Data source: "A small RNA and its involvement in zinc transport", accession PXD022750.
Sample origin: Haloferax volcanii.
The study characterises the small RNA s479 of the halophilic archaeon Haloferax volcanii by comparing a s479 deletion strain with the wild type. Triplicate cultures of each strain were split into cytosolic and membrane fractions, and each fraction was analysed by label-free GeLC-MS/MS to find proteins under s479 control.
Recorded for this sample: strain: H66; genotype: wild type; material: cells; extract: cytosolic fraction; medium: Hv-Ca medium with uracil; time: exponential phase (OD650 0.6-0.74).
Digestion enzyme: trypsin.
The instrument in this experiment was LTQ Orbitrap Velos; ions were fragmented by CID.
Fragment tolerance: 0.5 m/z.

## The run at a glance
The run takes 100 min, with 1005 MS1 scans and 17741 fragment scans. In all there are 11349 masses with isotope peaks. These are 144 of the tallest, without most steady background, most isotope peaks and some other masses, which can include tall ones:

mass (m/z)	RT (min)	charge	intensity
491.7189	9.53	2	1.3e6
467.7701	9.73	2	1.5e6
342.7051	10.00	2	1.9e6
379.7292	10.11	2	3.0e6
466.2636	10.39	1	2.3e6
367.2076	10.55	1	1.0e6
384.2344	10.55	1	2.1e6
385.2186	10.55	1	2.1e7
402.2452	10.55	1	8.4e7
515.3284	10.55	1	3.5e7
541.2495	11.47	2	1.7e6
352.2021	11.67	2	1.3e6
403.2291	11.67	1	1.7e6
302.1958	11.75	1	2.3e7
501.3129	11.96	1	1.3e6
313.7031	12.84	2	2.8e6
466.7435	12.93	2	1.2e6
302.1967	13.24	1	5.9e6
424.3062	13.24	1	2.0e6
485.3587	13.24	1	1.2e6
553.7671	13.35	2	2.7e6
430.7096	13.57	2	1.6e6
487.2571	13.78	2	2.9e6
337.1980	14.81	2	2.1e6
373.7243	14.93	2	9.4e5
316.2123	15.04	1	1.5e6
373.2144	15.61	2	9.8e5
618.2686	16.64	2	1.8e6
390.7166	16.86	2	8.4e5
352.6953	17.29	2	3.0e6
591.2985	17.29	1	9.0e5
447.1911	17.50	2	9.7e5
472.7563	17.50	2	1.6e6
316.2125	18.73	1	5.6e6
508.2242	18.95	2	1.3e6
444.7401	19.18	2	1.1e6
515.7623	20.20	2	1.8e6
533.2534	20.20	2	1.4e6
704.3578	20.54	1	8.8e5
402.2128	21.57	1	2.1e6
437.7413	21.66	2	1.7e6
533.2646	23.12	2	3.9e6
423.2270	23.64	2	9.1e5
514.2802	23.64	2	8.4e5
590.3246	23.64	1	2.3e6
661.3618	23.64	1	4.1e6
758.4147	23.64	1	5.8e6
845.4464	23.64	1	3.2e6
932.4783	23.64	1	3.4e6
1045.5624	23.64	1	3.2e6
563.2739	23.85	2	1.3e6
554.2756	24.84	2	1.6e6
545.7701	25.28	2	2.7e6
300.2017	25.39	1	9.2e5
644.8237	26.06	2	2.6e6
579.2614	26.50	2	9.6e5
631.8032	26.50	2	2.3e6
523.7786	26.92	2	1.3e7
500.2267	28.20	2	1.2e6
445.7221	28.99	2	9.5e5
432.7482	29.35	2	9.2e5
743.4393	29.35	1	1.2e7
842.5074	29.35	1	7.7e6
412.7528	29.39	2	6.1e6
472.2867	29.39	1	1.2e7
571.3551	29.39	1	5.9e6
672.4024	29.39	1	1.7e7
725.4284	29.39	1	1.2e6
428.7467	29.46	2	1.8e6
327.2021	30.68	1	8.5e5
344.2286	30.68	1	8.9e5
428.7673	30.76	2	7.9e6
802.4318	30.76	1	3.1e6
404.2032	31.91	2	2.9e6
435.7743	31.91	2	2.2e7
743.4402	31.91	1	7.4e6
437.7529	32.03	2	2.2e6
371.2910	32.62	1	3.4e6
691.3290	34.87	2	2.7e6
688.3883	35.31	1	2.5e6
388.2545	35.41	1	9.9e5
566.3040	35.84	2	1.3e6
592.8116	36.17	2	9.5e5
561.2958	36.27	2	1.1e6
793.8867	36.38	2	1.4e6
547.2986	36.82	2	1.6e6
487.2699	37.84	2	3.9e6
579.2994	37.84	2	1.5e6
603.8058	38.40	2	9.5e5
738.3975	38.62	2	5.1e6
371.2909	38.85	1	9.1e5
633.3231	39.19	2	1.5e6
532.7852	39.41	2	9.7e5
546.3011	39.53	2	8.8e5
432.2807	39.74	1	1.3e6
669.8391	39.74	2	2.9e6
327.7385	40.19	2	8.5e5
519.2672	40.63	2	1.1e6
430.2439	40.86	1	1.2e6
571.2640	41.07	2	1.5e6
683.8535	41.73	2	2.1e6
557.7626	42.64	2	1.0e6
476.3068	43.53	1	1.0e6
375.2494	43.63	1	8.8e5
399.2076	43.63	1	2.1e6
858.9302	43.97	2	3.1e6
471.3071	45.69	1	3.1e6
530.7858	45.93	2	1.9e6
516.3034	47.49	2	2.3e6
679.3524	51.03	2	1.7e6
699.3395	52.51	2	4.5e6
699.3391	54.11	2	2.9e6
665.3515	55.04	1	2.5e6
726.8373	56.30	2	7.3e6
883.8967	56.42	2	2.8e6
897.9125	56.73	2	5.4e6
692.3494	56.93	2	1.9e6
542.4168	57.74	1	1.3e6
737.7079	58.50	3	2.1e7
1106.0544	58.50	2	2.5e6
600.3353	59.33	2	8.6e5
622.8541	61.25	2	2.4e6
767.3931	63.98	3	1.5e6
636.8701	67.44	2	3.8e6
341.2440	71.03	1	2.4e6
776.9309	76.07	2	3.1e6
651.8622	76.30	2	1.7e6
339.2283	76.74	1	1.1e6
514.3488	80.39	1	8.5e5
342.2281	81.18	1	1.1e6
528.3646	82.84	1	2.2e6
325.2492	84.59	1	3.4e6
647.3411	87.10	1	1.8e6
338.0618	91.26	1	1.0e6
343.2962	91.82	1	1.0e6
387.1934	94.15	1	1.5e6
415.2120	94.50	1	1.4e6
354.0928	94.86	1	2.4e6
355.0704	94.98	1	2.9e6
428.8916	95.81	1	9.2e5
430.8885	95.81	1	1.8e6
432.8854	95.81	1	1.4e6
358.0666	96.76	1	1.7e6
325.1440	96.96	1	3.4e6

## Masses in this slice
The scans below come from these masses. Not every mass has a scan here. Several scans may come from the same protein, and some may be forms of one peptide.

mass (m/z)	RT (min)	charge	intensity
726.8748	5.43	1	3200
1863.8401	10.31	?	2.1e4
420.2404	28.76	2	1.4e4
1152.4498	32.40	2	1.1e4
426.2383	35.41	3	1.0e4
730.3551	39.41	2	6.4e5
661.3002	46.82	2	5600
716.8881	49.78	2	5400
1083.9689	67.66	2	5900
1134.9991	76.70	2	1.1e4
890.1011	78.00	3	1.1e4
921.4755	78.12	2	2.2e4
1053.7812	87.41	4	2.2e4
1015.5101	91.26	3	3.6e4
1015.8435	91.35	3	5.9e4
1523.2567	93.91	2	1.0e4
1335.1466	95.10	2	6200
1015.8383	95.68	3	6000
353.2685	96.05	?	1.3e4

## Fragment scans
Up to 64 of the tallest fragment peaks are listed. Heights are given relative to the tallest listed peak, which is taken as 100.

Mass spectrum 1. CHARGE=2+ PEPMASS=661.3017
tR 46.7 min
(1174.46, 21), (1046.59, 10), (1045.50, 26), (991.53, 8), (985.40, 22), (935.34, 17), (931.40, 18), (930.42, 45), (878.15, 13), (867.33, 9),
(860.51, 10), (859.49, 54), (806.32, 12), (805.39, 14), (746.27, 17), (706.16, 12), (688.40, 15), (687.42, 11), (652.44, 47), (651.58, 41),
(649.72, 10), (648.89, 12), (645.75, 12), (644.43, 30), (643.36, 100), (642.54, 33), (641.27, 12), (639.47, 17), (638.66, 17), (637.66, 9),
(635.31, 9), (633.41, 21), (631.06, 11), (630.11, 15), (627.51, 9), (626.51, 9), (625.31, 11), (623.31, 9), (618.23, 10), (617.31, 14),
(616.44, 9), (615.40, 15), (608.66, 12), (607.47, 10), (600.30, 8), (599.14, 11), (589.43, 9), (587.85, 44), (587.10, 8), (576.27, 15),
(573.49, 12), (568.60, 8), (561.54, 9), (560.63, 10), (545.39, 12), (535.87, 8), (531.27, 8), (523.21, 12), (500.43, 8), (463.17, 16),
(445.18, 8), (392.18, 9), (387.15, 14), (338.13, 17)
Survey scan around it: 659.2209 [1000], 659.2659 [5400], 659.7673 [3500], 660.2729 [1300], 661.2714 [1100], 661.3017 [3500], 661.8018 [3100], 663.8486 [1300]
Possible peptides:
- RTEPDFLADEE 99%
Interpreted peaks: 859.49 (b7); 652.44 (precursor-18^2+); 930.42 (b8); 587.85 (b10^2+); 1045.50 (b9); 1174.46 (b10); 931.40 (b8 isotope); 935.34 (y8); 746.27 (b6); 463.17 (y4); 576.27 (y5); 387.15 (b3); 860.51 (b7 isotope); 1046.59 (b9 isotope); 392.18 (y3); 445.18 (y4-18)

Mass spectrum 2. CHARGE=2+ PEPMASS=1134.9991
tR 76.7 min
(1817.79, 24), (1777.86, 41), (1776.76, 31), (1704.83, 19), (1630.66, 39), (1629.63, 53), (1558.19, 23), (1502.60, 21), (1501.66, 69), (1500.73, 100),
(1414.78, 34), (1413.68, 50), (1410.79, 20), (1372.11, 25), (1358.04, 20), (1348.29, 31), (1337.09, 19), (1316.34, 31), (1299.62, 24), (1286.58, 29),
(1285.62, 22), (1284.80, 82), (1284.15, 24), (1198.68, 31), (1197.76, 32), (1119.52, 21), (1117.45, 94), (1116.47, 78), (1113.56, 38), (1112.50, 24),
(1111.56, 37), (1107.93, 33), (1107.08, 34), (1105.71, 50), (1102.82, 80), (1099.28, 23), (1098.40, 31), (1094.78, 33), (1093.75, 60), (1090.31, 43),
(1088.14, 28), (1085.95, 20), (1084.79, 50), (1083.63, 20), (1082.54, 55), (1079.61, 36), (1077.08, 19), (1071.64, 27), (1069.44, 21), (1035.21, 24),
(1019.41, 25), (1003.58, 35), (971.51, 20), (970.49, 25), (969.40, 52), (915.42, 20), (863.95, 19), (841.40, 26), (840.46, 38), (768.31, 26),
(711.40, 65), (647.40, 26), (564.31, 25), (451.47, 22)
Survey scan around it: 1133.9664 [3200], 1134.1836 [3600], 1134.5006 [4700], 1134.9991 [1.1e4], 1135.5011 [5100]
Possible peptides:
- VYGTAFESESDLEEFLEM(+15.99)R with an M+1 precursor 90%
Interpreted peaks: 1500.73 (y12); 1284.80 (y10); 1501.66 (y12 isotope); 711.40 (y5); 1082.54 (y8); 1629.63 (y13); 969.40 (y7); 1413.68 (y11); 1777.86 (y14 isotope); 1630.66 (y13 isotope); 840.46 (y6); 1003.58 (y17^2+); 1414.78 (y11 isotope); 1197.76 (y9); 1776.76 (y14); 1071.64 (b10); 768.31 (b7); 564.31 (y4); 970.49 (y7 isotope); 1817.79 (b16); 1299.62 (b12); 1285.62 (y10 isotope); 915.42 (y15-18^2+); 1083.63 (y8 isotope); 1704.83 (b15)

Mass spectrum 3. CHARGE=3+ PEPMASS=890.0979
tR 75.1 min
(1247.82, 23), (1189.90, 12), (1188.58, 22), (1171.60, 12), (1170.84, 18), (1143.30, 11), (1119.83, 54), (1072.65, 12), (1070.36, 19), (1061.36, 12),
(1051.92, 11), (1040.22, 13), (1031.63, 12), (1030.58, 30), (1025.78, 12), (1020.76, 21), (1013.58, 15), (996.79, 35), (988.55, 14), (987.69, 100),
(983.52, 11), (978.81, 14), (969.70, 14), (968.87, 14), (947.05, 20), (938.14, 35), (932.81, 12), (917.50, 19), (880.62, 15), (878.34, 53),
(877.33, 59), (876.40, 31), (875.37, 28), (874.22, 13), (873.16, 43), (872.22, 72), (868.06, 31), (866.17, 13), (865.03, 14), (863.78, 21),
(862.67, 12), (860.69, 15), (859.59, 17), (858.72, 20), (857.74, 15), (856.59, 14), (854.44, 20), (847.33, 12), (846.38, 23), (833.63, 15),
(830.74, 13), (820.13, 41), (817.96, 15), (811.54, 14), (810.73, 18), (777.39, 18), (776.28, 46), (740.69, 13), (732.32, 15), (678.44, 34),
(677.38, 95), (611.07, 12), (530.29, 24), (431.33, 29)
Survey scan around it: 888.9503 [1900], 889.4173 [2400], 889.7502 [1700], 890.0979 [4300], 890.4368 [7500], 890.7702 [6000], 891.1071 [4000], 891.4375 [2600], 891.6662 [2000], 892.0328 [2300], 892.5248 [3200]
Possible peptides:
- GLDVGTM(+15.99)NILSASQDGSETVFVQQR 90%
Interpreted peaks: 987.69 (b20-18^2+); 677.38 (y5); 877.33 (y7); 1119.83 (b22^2+); 776.28 (y6 or y14^2+); 820.13 (y15^2+); 938.14 (b19-18^2+); 996.79 (b20^2+); 678.44 (y5 isotope); 876.40 (y16^2+); 1030.58 (b10); 431.33 (y3); 530.29 (y4); 1247.82 (b24^2+); 1188.58 (b12); 947.05 (b19^2+); 917.50 (b9); 1070.36 (b21^2+); 740.69 (y13^2+); 1031.63 (b10 isotope)

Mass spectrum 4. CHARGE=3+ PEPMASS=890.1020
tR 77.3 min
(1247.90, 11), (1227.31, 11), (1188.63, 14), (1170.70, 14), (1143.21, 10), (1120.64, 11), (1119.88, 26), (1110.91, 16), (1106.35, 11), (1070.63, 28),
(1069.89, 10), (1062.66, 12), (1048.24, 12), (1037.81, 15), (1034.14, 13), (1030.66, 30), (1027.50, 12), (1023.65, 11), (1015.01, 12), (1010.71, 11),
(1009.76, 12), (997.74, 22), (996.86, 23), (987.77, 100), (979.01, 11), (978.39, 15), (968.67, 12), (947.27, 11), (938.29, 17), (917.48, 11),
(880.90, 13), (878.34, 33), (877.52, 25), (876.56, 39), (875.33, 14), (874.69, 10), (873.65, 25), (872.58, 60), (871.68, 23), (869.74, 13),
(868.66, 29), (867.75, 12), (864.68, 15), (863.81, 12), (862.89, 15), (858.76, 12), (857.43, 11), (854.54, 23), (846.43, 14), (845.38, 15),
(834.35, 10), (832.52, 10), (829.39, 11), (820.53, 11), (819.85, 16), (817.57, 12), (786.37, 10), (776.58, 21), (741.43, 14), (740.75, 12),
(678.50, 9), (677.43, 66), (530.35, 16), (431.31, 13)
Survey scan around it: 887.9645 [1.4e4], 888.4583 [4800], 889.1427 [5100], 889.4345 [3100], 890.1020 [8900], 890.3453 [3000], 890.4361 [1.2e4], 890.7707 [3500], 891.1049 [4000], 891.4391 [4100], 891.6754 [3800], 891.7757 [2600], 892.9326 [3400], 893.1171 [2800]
Same precursor as scan 3, but 2 min later. The peaks in common include that scan's b22^2+, b24^2+, y3, y4, y5, y7, y15^2+ and y16^2+.
Possible peptides:
- GLDVGTM(+15.99)NILSASQDGSETVFVQQR 90%
Interpreted peaks: 987.77 (b20-18^2+); 677.43 (y5); 876.56 (y16^2+); 1030.66 (b10); 1119.88 (b22^2+); 877.52 (y7); 776.58 (y6 or y14^2+); 819.85 (y15^2+); 530.35 (y4); 1188.63 (b12); 431.31 (y3); 947.27 (b19^2+); 1247.90 (b24^2+); 917.48 (b9); 786.37 (b8-18); 678.50 (y5 isotope)

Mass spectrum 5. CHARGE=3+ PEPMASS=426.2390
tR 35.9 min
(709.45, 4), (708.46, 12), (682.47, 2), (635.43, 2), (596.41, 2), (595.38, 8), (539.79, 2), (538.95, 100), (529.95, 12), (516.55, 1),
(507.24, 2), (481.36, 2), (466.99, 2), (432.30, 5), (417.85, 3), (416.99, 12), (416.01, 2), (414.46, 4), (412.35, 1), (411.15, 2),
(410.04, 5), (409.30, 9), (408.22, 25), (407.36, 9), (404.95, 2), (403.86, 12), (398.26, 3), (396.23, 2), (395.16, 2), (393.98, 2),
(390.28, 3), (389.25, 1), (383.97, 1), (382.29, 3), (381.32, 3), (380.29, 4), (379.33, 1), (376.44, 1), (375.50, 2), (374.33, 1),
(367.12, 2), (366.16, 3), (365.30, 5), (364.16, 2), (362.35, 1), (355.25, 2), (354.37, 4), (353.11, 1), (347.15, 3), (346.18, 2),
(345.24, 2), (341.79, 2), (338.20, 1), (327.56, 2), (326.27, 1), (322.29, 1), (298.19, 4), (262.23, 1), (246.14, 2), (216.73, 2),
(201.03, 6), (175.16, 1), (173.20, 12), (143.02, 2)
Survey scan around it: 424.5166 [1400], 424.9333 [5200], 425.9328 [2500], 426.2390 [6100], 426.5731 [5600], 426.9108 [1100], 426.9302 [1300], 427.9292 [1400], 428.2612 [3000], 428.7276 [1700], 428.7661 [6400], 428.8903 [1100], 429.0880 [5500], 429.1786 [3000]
Possible peptides:
- SIDRPLYSVAR 99%
Interpreted peaks: 538.95 (y9^2+); 173.20 (a2 or y3^2+); 529.95 (y9-18^2+); 708.46 (y6); 201.03 (b2); 432.30 (y4); 709.45 (y6 isotope); 345.24 (y3); 682.47 (b6); 341.79 (b6^2+); 481.36 (y8^2+); 466.99 (b8^2+)

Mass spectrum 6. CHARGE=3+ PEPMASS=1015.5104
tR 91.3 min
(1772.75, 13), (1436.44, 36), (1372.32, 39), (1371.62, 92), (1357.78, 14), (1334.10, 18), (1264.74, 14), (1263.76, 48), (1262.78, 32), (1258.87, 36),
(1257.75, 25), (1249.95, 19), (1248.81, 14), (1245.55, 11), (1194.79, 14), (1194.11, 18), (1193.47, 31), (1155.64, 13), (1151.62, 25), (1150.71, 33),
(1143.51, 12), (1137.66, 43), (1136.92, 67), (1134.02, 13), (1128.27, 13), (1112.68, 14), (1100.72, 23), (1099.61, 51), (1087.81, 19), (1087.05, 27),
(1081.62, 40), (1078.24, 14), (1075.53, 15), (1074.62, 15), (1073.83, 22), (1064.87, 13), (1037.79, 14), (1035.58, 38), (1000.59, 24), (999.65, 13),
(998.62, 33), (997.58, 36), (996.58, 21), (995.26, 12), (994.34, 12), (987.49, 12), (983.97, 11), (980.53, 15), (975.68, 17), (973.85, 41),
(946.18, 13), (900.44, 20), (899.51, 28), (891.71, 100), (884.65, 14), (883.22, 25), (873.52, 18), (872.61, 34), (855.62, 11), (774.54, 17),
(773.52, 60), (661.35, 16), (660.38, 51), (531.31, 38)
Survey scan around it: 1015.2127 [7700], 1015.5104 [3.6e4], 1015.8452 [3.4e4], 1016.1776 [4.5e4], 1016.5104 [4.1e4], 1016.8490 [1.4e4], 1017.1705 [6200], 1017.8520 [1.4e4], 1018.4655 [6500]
Possible peptides:
- TDVGGVEGALSIYYENLLDYVIENIER 90%
Interpreted peaks: 891.71 (b17^2+); 1371.62 (b25^2+); 1136.92 (b21^2+); 773.52 (y6); 660.38 (y5); 1099.61 (b12); 1263.76 (y10); 973.85 (y15^2+); 1081.62 (b12-18); 531.31 (y4); 1035.58 (y8); 1258.87 (y21^2+); 872.61 (y7); 1150.71 (y9); 1262.78 (b13); 1193.47 (b22^2+); 899.51 (b10); 1087.05 (b20^2+); 1257.75 (b23^2+); 1151.62 (y9 isotope); 1100.72 (b12 isotope); 1073.83 (y17^2+); 996.58 (b19-18^2+); 900.44 (b10 isotope); 873.52 (y7 isotope); 1194.11 (y20^2+); 774.54 (y6 isotope); 661.35 (y5 isotope); 1264.74 (y10 isotope); 1248.81 (b23-18^2+); 1078.24 (b20-18^2+); 855.62 (y7-17)

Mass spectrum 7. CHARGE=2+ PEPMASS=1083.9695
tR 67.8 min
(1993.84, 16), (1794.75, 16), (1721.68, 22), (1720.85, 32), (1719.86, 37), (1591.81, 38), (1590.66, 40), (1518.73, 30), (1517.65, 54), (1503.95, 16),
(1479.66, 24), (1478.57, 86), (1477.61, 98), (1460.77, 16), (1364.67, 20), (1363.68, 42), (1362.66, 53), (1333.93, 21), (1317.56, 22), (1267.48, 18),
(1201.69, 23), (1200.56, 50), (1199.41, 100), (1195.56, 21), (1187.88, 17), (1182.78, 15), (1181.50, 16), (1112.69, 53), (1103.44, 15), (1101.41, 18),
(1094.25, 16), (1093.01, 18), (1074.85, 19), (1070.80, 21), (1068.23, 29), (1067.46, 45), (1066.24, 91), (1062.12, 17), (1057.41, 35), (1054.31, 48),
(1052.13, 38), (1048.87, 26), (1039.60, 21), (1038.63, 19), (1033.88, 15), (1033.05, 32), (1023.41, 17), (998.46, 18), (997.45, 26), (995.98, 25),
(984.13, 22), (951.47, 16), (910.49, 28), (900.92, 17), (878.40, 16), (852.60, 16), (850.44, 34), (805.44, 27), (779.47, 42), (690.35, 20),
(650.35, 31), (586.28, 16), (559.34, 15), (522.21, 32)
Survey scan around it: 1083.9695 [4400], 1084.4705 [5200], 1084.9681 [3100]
Possible peptides:
- NSFVEIDYSDM(+15.99)AEQM(+15.99)LSR 99%
Interpreted peaks: 1199.41 (y10); 1477.61 (y12); 1478.57 (y12 isotope); 1517.65 (b13); 1112.69 (y9); 1362.66 (y11); 1200.56 (y10 isotope); 779.47 (y6); 1363.68 (y11 isotope); 1590.66 (y13); 1591.81 (y13 isotope); 1719.86 (y14); 850.44 (y7); 1720.85 (y14 isotope); 522.21 (y4); 650.35 (y5); 1518.73 (b13 isotope); 805.44 (b7); 997.45 (y8); 1317.56 (b11); 690.35 (b6); 1074.85 (precursor-18^2+); 998.46 (y8 isotope); 900.92 (y15-18^2+); 951.47 (b8-17); 1181.50 (y10-18); 559.34 (b5-18)

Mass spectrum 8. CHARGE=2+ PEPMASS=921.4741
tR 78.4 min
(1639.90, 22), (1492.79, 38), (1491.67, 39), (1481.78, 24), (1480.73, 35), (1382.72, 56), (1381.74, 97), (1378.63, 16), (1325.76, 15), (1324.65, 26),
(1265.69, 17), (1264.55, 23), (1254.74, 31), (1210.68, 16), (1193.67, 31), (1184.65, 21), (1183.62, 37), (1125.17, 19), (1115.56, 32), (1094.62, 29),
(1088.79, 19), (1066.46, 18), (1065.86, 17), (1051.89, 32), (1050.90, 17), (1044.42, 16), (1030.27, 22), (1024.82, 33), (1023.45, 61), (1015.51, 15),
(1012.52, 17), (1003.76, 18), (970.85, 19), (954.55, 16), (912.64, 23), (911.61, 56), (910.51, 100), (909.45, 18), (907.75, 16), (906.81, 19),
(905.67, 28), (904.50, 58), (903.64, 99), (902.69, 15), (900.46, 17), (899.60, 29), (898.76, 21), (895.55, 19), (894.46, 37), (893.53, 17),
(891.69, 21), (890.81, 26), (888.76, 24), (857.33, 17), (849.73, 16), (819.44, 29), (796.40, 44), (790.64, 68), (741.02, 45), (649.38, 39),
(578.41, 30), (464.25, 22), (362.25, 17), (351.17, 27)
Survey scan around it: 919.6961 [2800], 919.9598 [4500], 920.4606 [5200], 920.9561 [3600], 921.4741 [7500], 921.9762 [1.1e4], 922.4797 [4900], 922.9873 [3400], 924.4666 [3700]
Possible peptides:
- VYVVGDDALNFANIFGK 99%
Interpreted peaks: 910.51 (y8); 1381.74 (y13); 790.64 (y15^2+); 1023.45 (y9); 911.61 (y8 isotope); 1382.72 (y13 isotope); 741.02 (y14^2+); 796.40 (y7); 1491.67 (b14); 649.38 (y6); 1492.79 (b14 isotope); 1480.73 (y14); 1193.67 (b11); 578.41 (y5); 819.44 (b8); 1094.62 (y10); 351.17 (y3); 1324.65 (y12); 1481.78 (y14 isotope); 1264.55 (b12); 464.25 (y4); 893.53 (y8-17); 362.25 (b3); 1265.69 (b12 isotope); 1378.63 (b13); 1325.76 (y12 isotope)

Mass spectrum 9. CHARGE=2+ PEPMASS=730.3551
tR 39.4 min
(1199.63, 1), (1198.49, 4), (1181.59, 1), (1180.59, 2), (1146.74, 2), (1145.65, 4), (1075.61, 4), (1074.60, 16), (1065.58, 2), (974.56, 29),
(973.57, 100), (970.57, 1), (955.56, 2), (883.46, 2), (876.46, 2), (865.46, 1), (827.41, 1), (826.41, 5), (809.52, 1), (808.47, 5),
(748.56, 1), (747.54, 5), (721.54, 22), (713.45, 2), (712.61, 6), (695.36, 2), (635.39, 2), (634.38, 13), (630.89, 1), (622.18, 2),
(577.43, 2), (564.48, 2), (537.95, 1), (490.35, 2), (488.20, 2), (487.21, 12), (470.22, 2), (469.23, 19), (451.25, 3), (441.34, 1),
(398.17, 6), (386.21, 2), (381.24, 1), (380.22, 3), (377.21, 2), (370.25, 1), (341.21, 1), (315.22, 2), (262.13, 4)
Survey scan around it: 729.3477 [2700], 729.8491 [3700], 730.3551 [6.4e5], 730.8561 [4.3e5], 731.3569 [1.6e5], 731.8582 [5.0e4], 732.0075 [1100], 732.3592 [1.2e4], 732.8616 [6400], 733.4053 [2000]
Possible peptides:
- AGADATPELGSIDSR 99%
Interpreted peaks: 973.57 (y9); 974.56 (y9 isotope); 721.54 (precursor-18^2+); 469.23 (b6-18); 1074.60 (y10); 634.38 (y6); 487.21 (b6); 826.41 (b9); 747.54 (y7); 808.47 (b9-18); 1075.61 (y10 isotope); 262.13 (y2); 1198.49 (b13); 1145.65 (y11); 876.46 (y8); 1180.59 (b13-18); 635.39 (y6 isotope); 315.22 (b4); 695.36 (b8-18); 377.21 (y3); 490.35 (y4); 883.46 (b10); 1146.74 (y11 isotope); 488.20 (b6 isotope); 809.52 (b9-18 isotope); 1199.63 (b13 isotope); 1181.59 (b13-18 isotope); 827.41 (b9 isotope); 748.56 (y7 isotope)

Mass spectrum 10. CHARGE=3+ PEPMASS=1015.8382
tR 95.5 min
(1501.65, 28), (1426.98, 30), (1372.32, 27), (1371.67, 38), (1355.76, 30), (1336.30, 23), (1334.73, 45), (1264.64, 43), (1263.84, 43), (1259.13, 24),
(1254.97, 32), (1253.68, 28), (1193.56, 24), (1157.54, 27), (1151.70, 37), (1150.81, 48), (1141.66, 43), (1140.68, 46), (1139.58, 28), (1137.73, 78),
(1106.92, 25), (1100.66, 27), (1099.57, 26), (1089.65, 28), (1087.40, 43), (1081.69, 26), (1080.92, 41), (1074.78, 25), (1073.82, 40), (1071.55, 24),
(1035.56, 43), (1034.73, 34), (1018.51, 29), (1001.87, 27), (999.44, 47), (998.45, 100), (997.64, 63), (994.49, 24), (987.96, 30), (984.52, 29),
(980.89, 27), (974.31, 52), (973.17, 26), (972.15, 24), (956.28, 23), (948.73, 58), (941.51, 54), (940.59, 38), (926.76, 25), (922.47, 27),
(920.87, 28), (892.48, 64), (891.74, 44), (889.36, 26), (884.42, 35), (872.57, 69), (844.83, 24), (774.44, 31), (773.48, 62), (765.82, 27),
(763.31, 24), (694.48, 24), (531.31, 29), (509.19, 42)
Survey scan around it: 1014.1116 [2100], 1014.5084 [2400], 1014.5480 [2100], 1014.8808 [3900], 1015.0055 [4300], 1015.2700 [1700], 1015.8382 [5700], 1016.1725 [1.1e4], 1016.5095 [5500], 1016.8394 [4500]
Compared with scan 6, the neutral mass is about 0.98 Da heavier. Recurring here: that scan's y4, y6, y7, y8, y9, y10, y15^2+ and y21^2+.
Possible peptides:
- TDVGGVEGALSIYYEN(+0.98)LLDYVIENIER 80%
- other 20%
Interpreted peaks: 872.57 (y7); 773.48 (y6); 948.73 (b18^2+); 974.31 (y15^2+); 1150.81 (y9); 1035.56 (y8); 1264.64 (y10 isotope); 1263.84 (y10); 1087.40 (b20^2+); 1371.67 (b25^2+); 1151.70 (y9 isotope); 774.44 (y6 isotope); 1018.51 (y8-17); 531.31 (y4); 1099.57 (b12); 1193.56 (b22^2+); 1259.13 (y21^2+); 1071.55 (a12)

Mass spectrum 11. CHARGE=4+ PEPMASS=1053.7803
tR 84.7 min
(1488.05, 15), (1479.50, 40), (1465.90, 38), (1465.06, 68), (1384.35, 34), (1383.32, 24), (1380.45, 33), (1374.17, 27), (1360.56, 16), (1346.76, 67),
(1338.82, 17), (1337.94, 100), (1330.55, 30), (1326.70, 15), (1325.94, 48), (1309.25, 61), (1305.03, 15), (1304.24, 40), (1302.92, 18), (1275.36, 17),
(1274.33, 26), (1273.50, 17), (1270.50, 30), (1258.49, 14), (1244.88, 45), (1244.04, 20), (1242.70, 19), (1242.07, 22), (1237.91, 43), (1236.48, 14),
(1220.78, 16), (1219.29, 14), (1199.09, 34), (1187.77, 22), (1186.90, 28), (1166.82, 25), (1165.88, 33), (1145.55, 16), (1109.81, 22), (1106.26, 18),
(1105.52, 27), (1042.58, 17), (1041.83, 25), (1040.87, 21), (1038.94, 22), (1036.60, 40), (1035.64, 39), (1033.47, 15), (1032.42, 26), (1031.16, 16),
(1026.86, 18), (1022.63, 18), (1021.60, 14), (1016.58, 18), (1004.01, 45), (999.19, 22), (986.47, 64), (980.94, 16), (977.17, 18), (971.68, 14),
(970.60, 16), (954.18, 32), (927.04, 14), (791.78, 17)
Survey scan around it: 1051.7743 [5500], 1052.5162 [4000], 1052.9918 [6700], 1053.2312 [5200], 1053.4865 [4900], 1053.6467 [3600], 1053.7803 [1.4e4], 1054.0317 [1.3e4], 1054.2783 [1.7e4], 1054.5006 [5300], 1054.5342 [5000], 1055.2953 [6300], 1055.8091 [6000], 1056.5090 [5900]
Possible peptides:
- DTVAGVVDGELVDKETPLHDGADLVIVTDQSDEYLDVLR with an M+1 precursor 30%
- other 70%
Interpreted peaks: 954.18 (b28^3+); 1270.50 (b13); 1330.55 (b26^2+); 1022.63 (y8); 1273.50 (b25^2+); 1488.05 (b29^2+)

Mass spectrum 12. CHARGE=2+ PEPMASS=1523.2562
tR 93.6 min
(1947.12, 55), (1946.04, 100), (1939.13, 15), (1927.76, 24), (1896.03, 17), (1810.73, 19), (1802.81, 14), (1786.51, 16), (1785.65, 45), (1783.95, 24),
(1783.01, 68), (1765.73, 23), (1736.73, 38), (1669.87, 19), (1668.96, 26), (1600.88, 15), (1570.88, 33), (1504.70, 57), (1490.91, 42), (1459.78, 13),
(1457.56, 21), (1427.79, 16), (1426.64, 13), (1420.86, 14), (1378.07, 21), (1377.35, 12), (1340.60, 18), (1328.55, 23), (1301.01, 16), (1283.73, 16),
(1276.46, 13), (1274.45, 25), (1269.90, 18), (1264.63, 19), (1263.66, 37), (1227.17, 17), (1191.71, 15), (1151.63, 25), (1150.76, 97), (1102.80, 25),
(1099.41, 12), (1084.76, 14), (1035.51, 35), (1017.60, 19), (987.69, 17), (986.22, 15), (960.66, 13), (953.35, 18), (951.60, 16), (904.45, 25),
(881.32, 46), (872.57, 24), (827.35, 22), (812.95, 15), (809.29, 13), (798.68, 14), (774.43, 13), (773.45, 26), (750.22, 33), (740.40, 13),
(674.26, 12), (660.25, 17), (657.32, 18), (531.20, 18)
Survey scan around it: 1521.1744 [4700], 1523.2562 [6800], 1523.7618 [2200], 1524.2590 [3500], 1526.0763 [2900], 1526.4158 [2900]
Possible peptides:
- TDVGGVEGALSIYYENLLDYVIENIER with an M+1 precursor 75%
- TDVGGVEGALSIYYEN(+0.98)LLDYVIENIER 15%
The 1 Da shift has two readings: isotope or deamidation.
Interpreted peaks for the first candidate: 1946.04 (y15); 1150.76 (y9); 1783.01 (y14); 1947.12 (y15 isotope); 1490.91 (y12); 1263.66 (y10); 1035.51 (y8); 1668.96 (b16); 773.45 (y6); 1151.63 (y9 isotope); 872.57 (y7); 1783.95 (y14 isotope); 1264.63 (y10 isotope); 1017.60 (y8-18); 1669.87 (b16 isotope); 774.43 (y6 isotope)

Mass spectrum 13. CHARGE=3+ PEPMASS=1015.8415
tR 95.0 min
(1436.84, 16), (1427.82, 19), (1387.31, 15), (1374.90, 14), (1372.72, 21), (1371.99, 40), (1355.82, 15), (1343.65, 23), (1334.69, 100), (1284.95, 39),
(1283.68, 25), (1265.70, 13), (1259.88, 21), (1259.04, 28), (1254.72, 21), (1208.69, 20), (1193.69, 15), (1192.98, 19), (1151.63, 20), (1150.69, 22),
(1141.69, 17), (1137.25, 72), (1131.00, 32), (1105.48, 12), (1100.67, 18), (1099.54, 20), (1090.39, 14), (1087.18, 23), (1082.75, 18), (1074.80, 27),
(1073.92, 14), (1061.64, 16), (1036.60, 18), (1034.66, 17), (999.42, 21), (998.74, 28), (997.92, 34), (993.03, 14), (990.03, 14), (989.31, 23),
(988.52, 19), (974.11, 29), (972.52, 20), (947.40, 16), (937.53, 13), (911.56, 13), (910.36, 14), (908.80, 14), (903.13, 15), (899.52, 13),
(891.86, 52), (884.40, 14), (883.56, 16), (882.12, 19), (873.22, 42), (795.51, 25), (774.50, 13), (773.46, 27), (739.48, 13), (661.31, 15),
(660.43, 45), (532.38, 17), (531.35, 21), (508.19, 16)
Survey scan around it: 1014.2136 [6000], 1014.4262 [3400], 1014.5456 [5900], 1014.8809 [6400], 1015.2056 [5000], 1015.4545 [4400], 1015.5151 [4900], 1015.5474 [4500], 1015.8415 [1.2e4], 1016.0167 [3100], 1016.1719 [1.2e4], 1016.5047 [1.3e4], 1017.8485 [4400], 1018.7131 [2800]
Possible peptides:
- TDVGGVEGALSIYYEN(+0.98)LLDYVIENIER 40%
- TDVGGVEGALSIYYENLLDYVIEN(+0.98)IER 25%
- other 35%
The doubt is over which residue is modified.
Interpreted peaks for the first candidate: 1137.25 (b21^2+); 891.86 (b17^2+); 660.43 (y5); 1371.99 (b25^2+); 1131.00 (y18^2+); 974.11 (y15^2+); 1259.04 (y21^2+); 773.46 (y6); 1150.69 (y9); 531.35 (y4); 1151.63 (y9 isotope); 1099.54 (b12); 1193.69 (b22^2+); 661.31 (y5 isotope); 774.50 (y6 isotope); 899.52 (b10)

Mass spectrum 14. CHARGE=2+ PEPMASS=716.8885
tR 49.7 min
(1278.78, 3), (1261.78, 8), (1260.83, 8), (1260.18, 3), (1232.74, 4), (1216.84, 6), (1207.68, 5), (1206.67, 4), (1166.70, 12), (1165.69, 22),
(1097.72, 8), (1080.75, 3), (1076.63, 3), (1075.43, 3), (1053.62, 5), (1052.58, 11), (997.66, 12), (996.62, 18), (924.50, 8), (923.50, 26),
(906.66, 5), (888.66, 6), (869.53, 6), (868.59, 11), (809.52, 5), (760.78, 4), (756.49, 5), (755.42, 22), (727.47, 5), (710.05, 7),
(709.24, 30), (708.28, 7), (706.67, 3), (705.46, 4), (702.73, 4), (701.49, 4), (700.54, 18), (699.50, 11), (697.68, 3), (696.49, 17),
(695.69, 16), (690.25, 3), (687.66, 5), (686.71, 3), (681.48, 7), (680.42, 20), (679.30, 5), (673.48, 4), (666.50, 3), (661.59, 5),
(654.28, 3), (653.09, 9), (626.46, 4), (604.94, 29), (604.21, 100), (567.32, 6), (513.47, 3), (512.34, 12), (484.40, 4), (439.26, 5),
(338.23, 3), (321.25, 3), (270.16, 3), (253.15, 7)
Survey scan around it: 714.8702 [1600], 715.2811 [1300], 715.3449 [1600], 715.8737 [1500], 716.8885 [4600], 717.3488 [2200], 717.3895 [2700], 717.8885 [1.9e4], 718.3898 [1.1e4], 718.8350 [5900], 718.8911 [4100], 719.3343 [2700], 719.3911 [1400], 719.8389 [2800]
Possible peptides: unidentified

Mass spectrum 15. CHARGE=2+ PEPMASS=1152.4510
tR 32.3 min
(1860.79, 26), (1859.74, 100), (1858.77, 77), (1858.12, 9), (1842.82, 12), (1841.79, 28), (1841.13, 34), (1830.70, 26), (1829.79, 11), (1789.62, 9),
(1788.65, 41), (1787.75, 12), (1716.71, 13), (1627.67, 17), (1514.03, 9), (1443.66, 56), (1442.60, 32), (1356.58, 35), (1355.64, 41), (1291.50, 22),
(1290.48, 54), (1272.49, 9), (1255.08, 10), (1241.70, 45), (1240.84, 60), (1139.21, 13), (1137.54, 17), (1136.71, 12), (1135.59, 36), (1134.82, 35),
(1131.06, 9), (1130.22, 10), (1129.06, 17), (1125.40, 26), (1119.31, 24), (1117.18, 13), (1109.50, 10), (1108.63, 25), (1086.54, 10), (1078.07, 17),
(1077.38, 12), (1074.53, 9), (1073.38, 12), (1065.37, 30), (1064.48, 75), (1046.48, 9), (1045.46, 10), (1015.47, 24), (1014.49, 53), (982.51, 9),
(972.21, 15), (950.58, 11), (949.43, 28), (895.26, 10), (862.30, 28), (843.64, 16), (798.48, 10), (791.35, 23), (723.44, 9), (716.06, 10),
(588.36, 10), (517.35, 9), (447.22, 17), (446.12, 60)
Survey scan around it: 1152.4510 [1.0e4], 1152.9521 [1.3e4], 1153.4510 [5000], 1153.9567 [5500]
Possible peptides:
- SEEESDGGASDPEPEAEAAPESN 90%
Interpreted peaks: 1859.74 (b19 isotope); 1858.77 (b19); 1064.48 (b11); 446.12 (y4); 1290.48 (b13); 1014.49 (y10); 1355.64 (y13); 1356.58 (y13 isotope); 1442.60 (y14); 1065.37 (b11 isotope); 949.43 (b10); 862.30 (b9); 1015.47 (y10 isotope); 791.35 (b8); 1291.50 (b13 isotope); 1627.67 (y17); 1716.71 (b17); 1787.75 (b18); 950.58 (b10 isotope); 1829.79 (y19); 588.36 (y6); 517.35 (y5); 1272.49 (b13-18)

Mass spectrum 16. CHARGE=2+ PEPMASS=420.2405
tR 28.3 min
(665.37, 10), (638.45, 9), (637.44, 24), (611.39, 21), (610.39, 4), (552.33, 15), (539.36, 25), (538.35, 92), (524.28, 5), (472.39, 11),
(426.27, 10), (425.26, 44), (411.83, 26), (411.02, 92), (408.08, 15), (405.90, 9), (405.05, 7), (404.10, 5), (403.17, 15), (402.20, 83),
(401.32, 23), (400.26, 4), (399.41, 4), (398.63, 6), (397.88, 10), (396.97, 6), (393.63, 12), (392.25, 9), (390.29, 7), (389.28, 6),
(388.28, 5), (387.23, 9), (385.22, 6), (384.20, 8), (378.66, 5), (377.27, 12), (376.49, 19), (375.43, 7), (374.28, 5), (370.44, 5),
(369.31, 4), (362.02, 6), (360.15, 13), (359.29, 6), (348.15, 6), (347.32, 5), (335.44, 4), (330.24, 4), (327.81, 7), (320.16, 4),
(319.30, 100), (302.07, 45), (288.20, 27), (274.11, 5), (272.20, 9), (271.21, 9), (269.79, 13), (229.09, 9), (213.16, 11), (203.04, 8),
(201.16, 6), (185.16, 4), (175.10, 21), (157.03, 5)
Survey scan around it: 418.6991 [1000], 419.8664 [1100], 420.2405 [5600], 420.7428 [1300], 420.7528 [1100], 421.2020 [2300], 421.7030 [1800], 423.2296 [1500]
Possible peptides:
- SDVLHIR 99%
Interpreted peaks: 319.30 (y5^2+); 411.02 (precursor-18^2+); 538.35 (y4); 302.07 (b3); 425.26 (y3); 288.20 (y2); 539.36 (y4 isotope); 637.44 (y5); 175.10 (y1 or a2); 552.33 (b5); 269.79 (y4^2+); 426.27 (y3 isotope); 665.37 (b6); 271.21 (y2-17); 387.23 (a4); 638.45 (y5 isotope); 203.04 (b2); 524.28 (a5); 274.11 (a3)

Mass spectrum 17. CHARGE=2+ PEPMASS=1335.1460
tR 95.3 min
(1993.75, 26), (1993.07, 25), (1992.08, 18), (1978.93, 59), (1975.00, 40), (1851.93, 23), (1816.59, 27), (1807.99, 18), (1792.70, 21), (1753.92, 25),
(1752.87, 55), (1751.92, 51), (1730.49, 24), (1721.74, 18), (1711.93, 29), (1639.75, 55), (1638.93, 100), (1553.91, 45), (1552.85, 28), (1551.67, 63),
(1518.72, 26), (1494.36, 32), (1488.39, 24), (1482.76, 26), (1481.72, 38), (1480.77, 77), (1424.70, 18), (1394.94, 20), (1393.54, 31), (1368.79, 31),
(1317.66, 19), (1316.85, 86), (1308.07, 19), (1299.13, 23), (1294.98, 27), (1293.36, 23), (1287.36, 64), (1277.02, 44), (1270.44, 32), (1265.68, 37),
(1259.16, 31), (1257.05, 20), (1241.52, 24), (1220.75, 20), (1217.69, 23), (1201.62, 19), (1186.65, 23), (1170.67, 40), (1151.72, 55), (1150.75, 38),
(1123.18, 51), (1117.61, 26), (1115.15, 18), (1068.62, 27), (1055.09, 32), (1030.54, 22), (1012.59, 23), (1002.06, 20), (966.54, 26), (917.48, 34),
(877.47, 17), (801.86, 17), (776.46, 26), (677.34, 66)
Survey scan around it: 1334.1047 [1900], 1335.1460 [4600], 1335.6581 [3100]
Possible peptides:
- GLDVGTM(+15.99)NILSASQDGSETVFVQQR with an M+1 precursor 90%
Interpreted peaks: 1638.93 (y15); 1480.77 (y13); 677.34 (y5); 1551.67 (y14); 1978.93 (y18); 1639.75 (y15 isotope); 1752.87 (y16 isotope); 1751.92 (y16); 1170.67 (b12-18); 1150.75 (y10); 1481.72 (y13 isotope); 1265.68 (y11); 917.48 (b9); 1393.54 (y12); 1552.85 (y14 isotope); 1117.61 (b11); 1518.72 (b15); 1993.07 (b20 isotope); 1012.59 (b10-18); 1030.54 (b10); 1992.08 (b20); 877.47 (y7)

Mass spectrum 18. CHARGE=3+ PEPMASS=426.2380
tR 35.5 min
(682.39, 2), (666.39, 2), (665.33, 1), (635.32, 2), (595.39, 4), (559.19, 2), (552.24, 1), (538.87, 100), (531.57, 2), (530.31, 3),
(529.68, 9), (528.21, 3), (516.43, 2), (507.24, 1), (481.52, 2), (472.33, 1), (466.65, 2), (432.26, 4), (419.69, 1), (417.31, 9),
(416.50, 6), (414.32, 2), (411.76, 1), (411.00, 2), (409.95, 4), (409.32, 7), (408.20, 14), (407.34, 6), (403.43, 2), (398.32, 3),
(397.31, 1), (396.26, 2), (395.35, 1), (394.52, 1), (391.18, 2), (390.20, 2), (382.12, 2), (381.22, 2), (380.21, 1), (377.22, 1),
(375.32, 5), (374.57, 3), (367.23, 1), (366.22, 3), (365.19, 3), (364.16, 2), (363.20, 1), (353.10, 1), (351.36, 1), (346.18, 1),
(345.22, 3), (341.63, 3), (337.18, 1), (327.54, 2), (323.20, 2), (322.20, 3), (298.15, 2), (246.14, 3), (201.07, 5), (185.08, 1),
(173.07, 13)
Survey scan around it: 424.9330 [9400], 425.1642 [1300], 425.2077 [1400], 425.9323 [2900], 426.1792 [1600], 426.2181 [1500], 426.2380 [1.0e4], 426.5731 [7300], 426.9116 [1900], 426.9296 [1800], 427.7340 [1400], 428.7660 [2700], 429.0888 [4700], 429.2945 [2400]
The same precursor as scan 5 and at about the same time. The peaks in common include that scan's b2, b6, y3, y4 and y9^2+.
Possible peptides:
- SIDRPLYSVAR 99%
Interpreted peaks: 538.87 (y9^2+); 173.07 (y3^2+ or a2); 529.68 (y9-18^2+); 201.07 (b2); 432.26 (y4); 345.22 (y3); 246.14 (y2); 682.39 (b6)

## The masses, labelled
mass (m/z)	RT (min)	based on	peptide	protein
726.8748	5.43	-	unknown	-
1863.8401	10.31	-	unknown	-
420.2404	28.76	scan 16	SDVLHIR	volA
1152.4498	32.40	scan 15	SEEESDGGASDPEPEAEAAPESN	volA
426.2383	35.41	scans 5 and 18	SIDRPLYSVAR	volA
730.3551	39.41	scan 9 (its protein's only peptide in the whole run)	AGADATPELGSIDSR	Metal ABC transporter permease (A0A8T5CPW4) (rests on one peptide)
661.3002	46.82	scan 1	RTEPDFLADEE	thrS
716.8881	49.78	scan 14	unknown	-
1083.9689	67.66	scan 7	NSFVEIDYSDM(+15.99)AEQM(+15.99)LSR	volA
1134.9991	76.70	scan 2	VYGTAFESESDLEEFLEM(+15.99)R with an M+1 precursor	thrS
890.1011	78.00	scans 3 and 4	GLDVGTM(+15.99)NILSASQDGSETVFVQQR	volA
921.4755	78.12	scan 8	VYVVGDDALNFANIFGK	volA
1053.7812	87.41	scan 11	DTVAGVVDGELVDKETPLHDGADLVIVTDQSDEYLDVLR with an M+1 precursor (only a guess)	thrS, if the peptide is right
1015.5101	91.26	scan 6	TDVGGVEGALSIYYENLLDYVIENIER	volA
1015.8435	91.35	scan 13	TDVGGVEGALSIYYEN(+0.98)LLDYVIENIER (only a guess)	volA, if the peptide is right
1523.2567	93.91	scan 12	TDVGGVEGALSIYYENLLDYVIENIER with an M+1 precursor (uncertain)	volA
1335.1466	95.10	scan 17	GLDVGTM(+15.99)NILSASQDGSETVFVQQR with an M+1 precursor	volA
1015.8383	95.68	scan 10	TDVGGVEGALSIYYEN(+0.98)LLDYVIENIER (uncertain)	volA, if the peptide is right
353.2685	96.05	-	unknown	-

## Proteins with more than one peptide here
- Scans 1 and 2: 2 peptides of Threonine--tRNA ligase (thrS, A0A8T5CEY6). These scans cover residues 217-235 and 633-643 of its 643 residues. Scan 11 may belong here too.
- Scans 3, 4, 5, 6, 7, 8, 12, 15, 16, 17 and 18: 7 peptides of Volactin (volA, D4GU28). These scans cover residues 4-53, 58-74, 230-256, 305-315 and 323-345 of its 345 residues. Scans 10 and 13 may belong here too.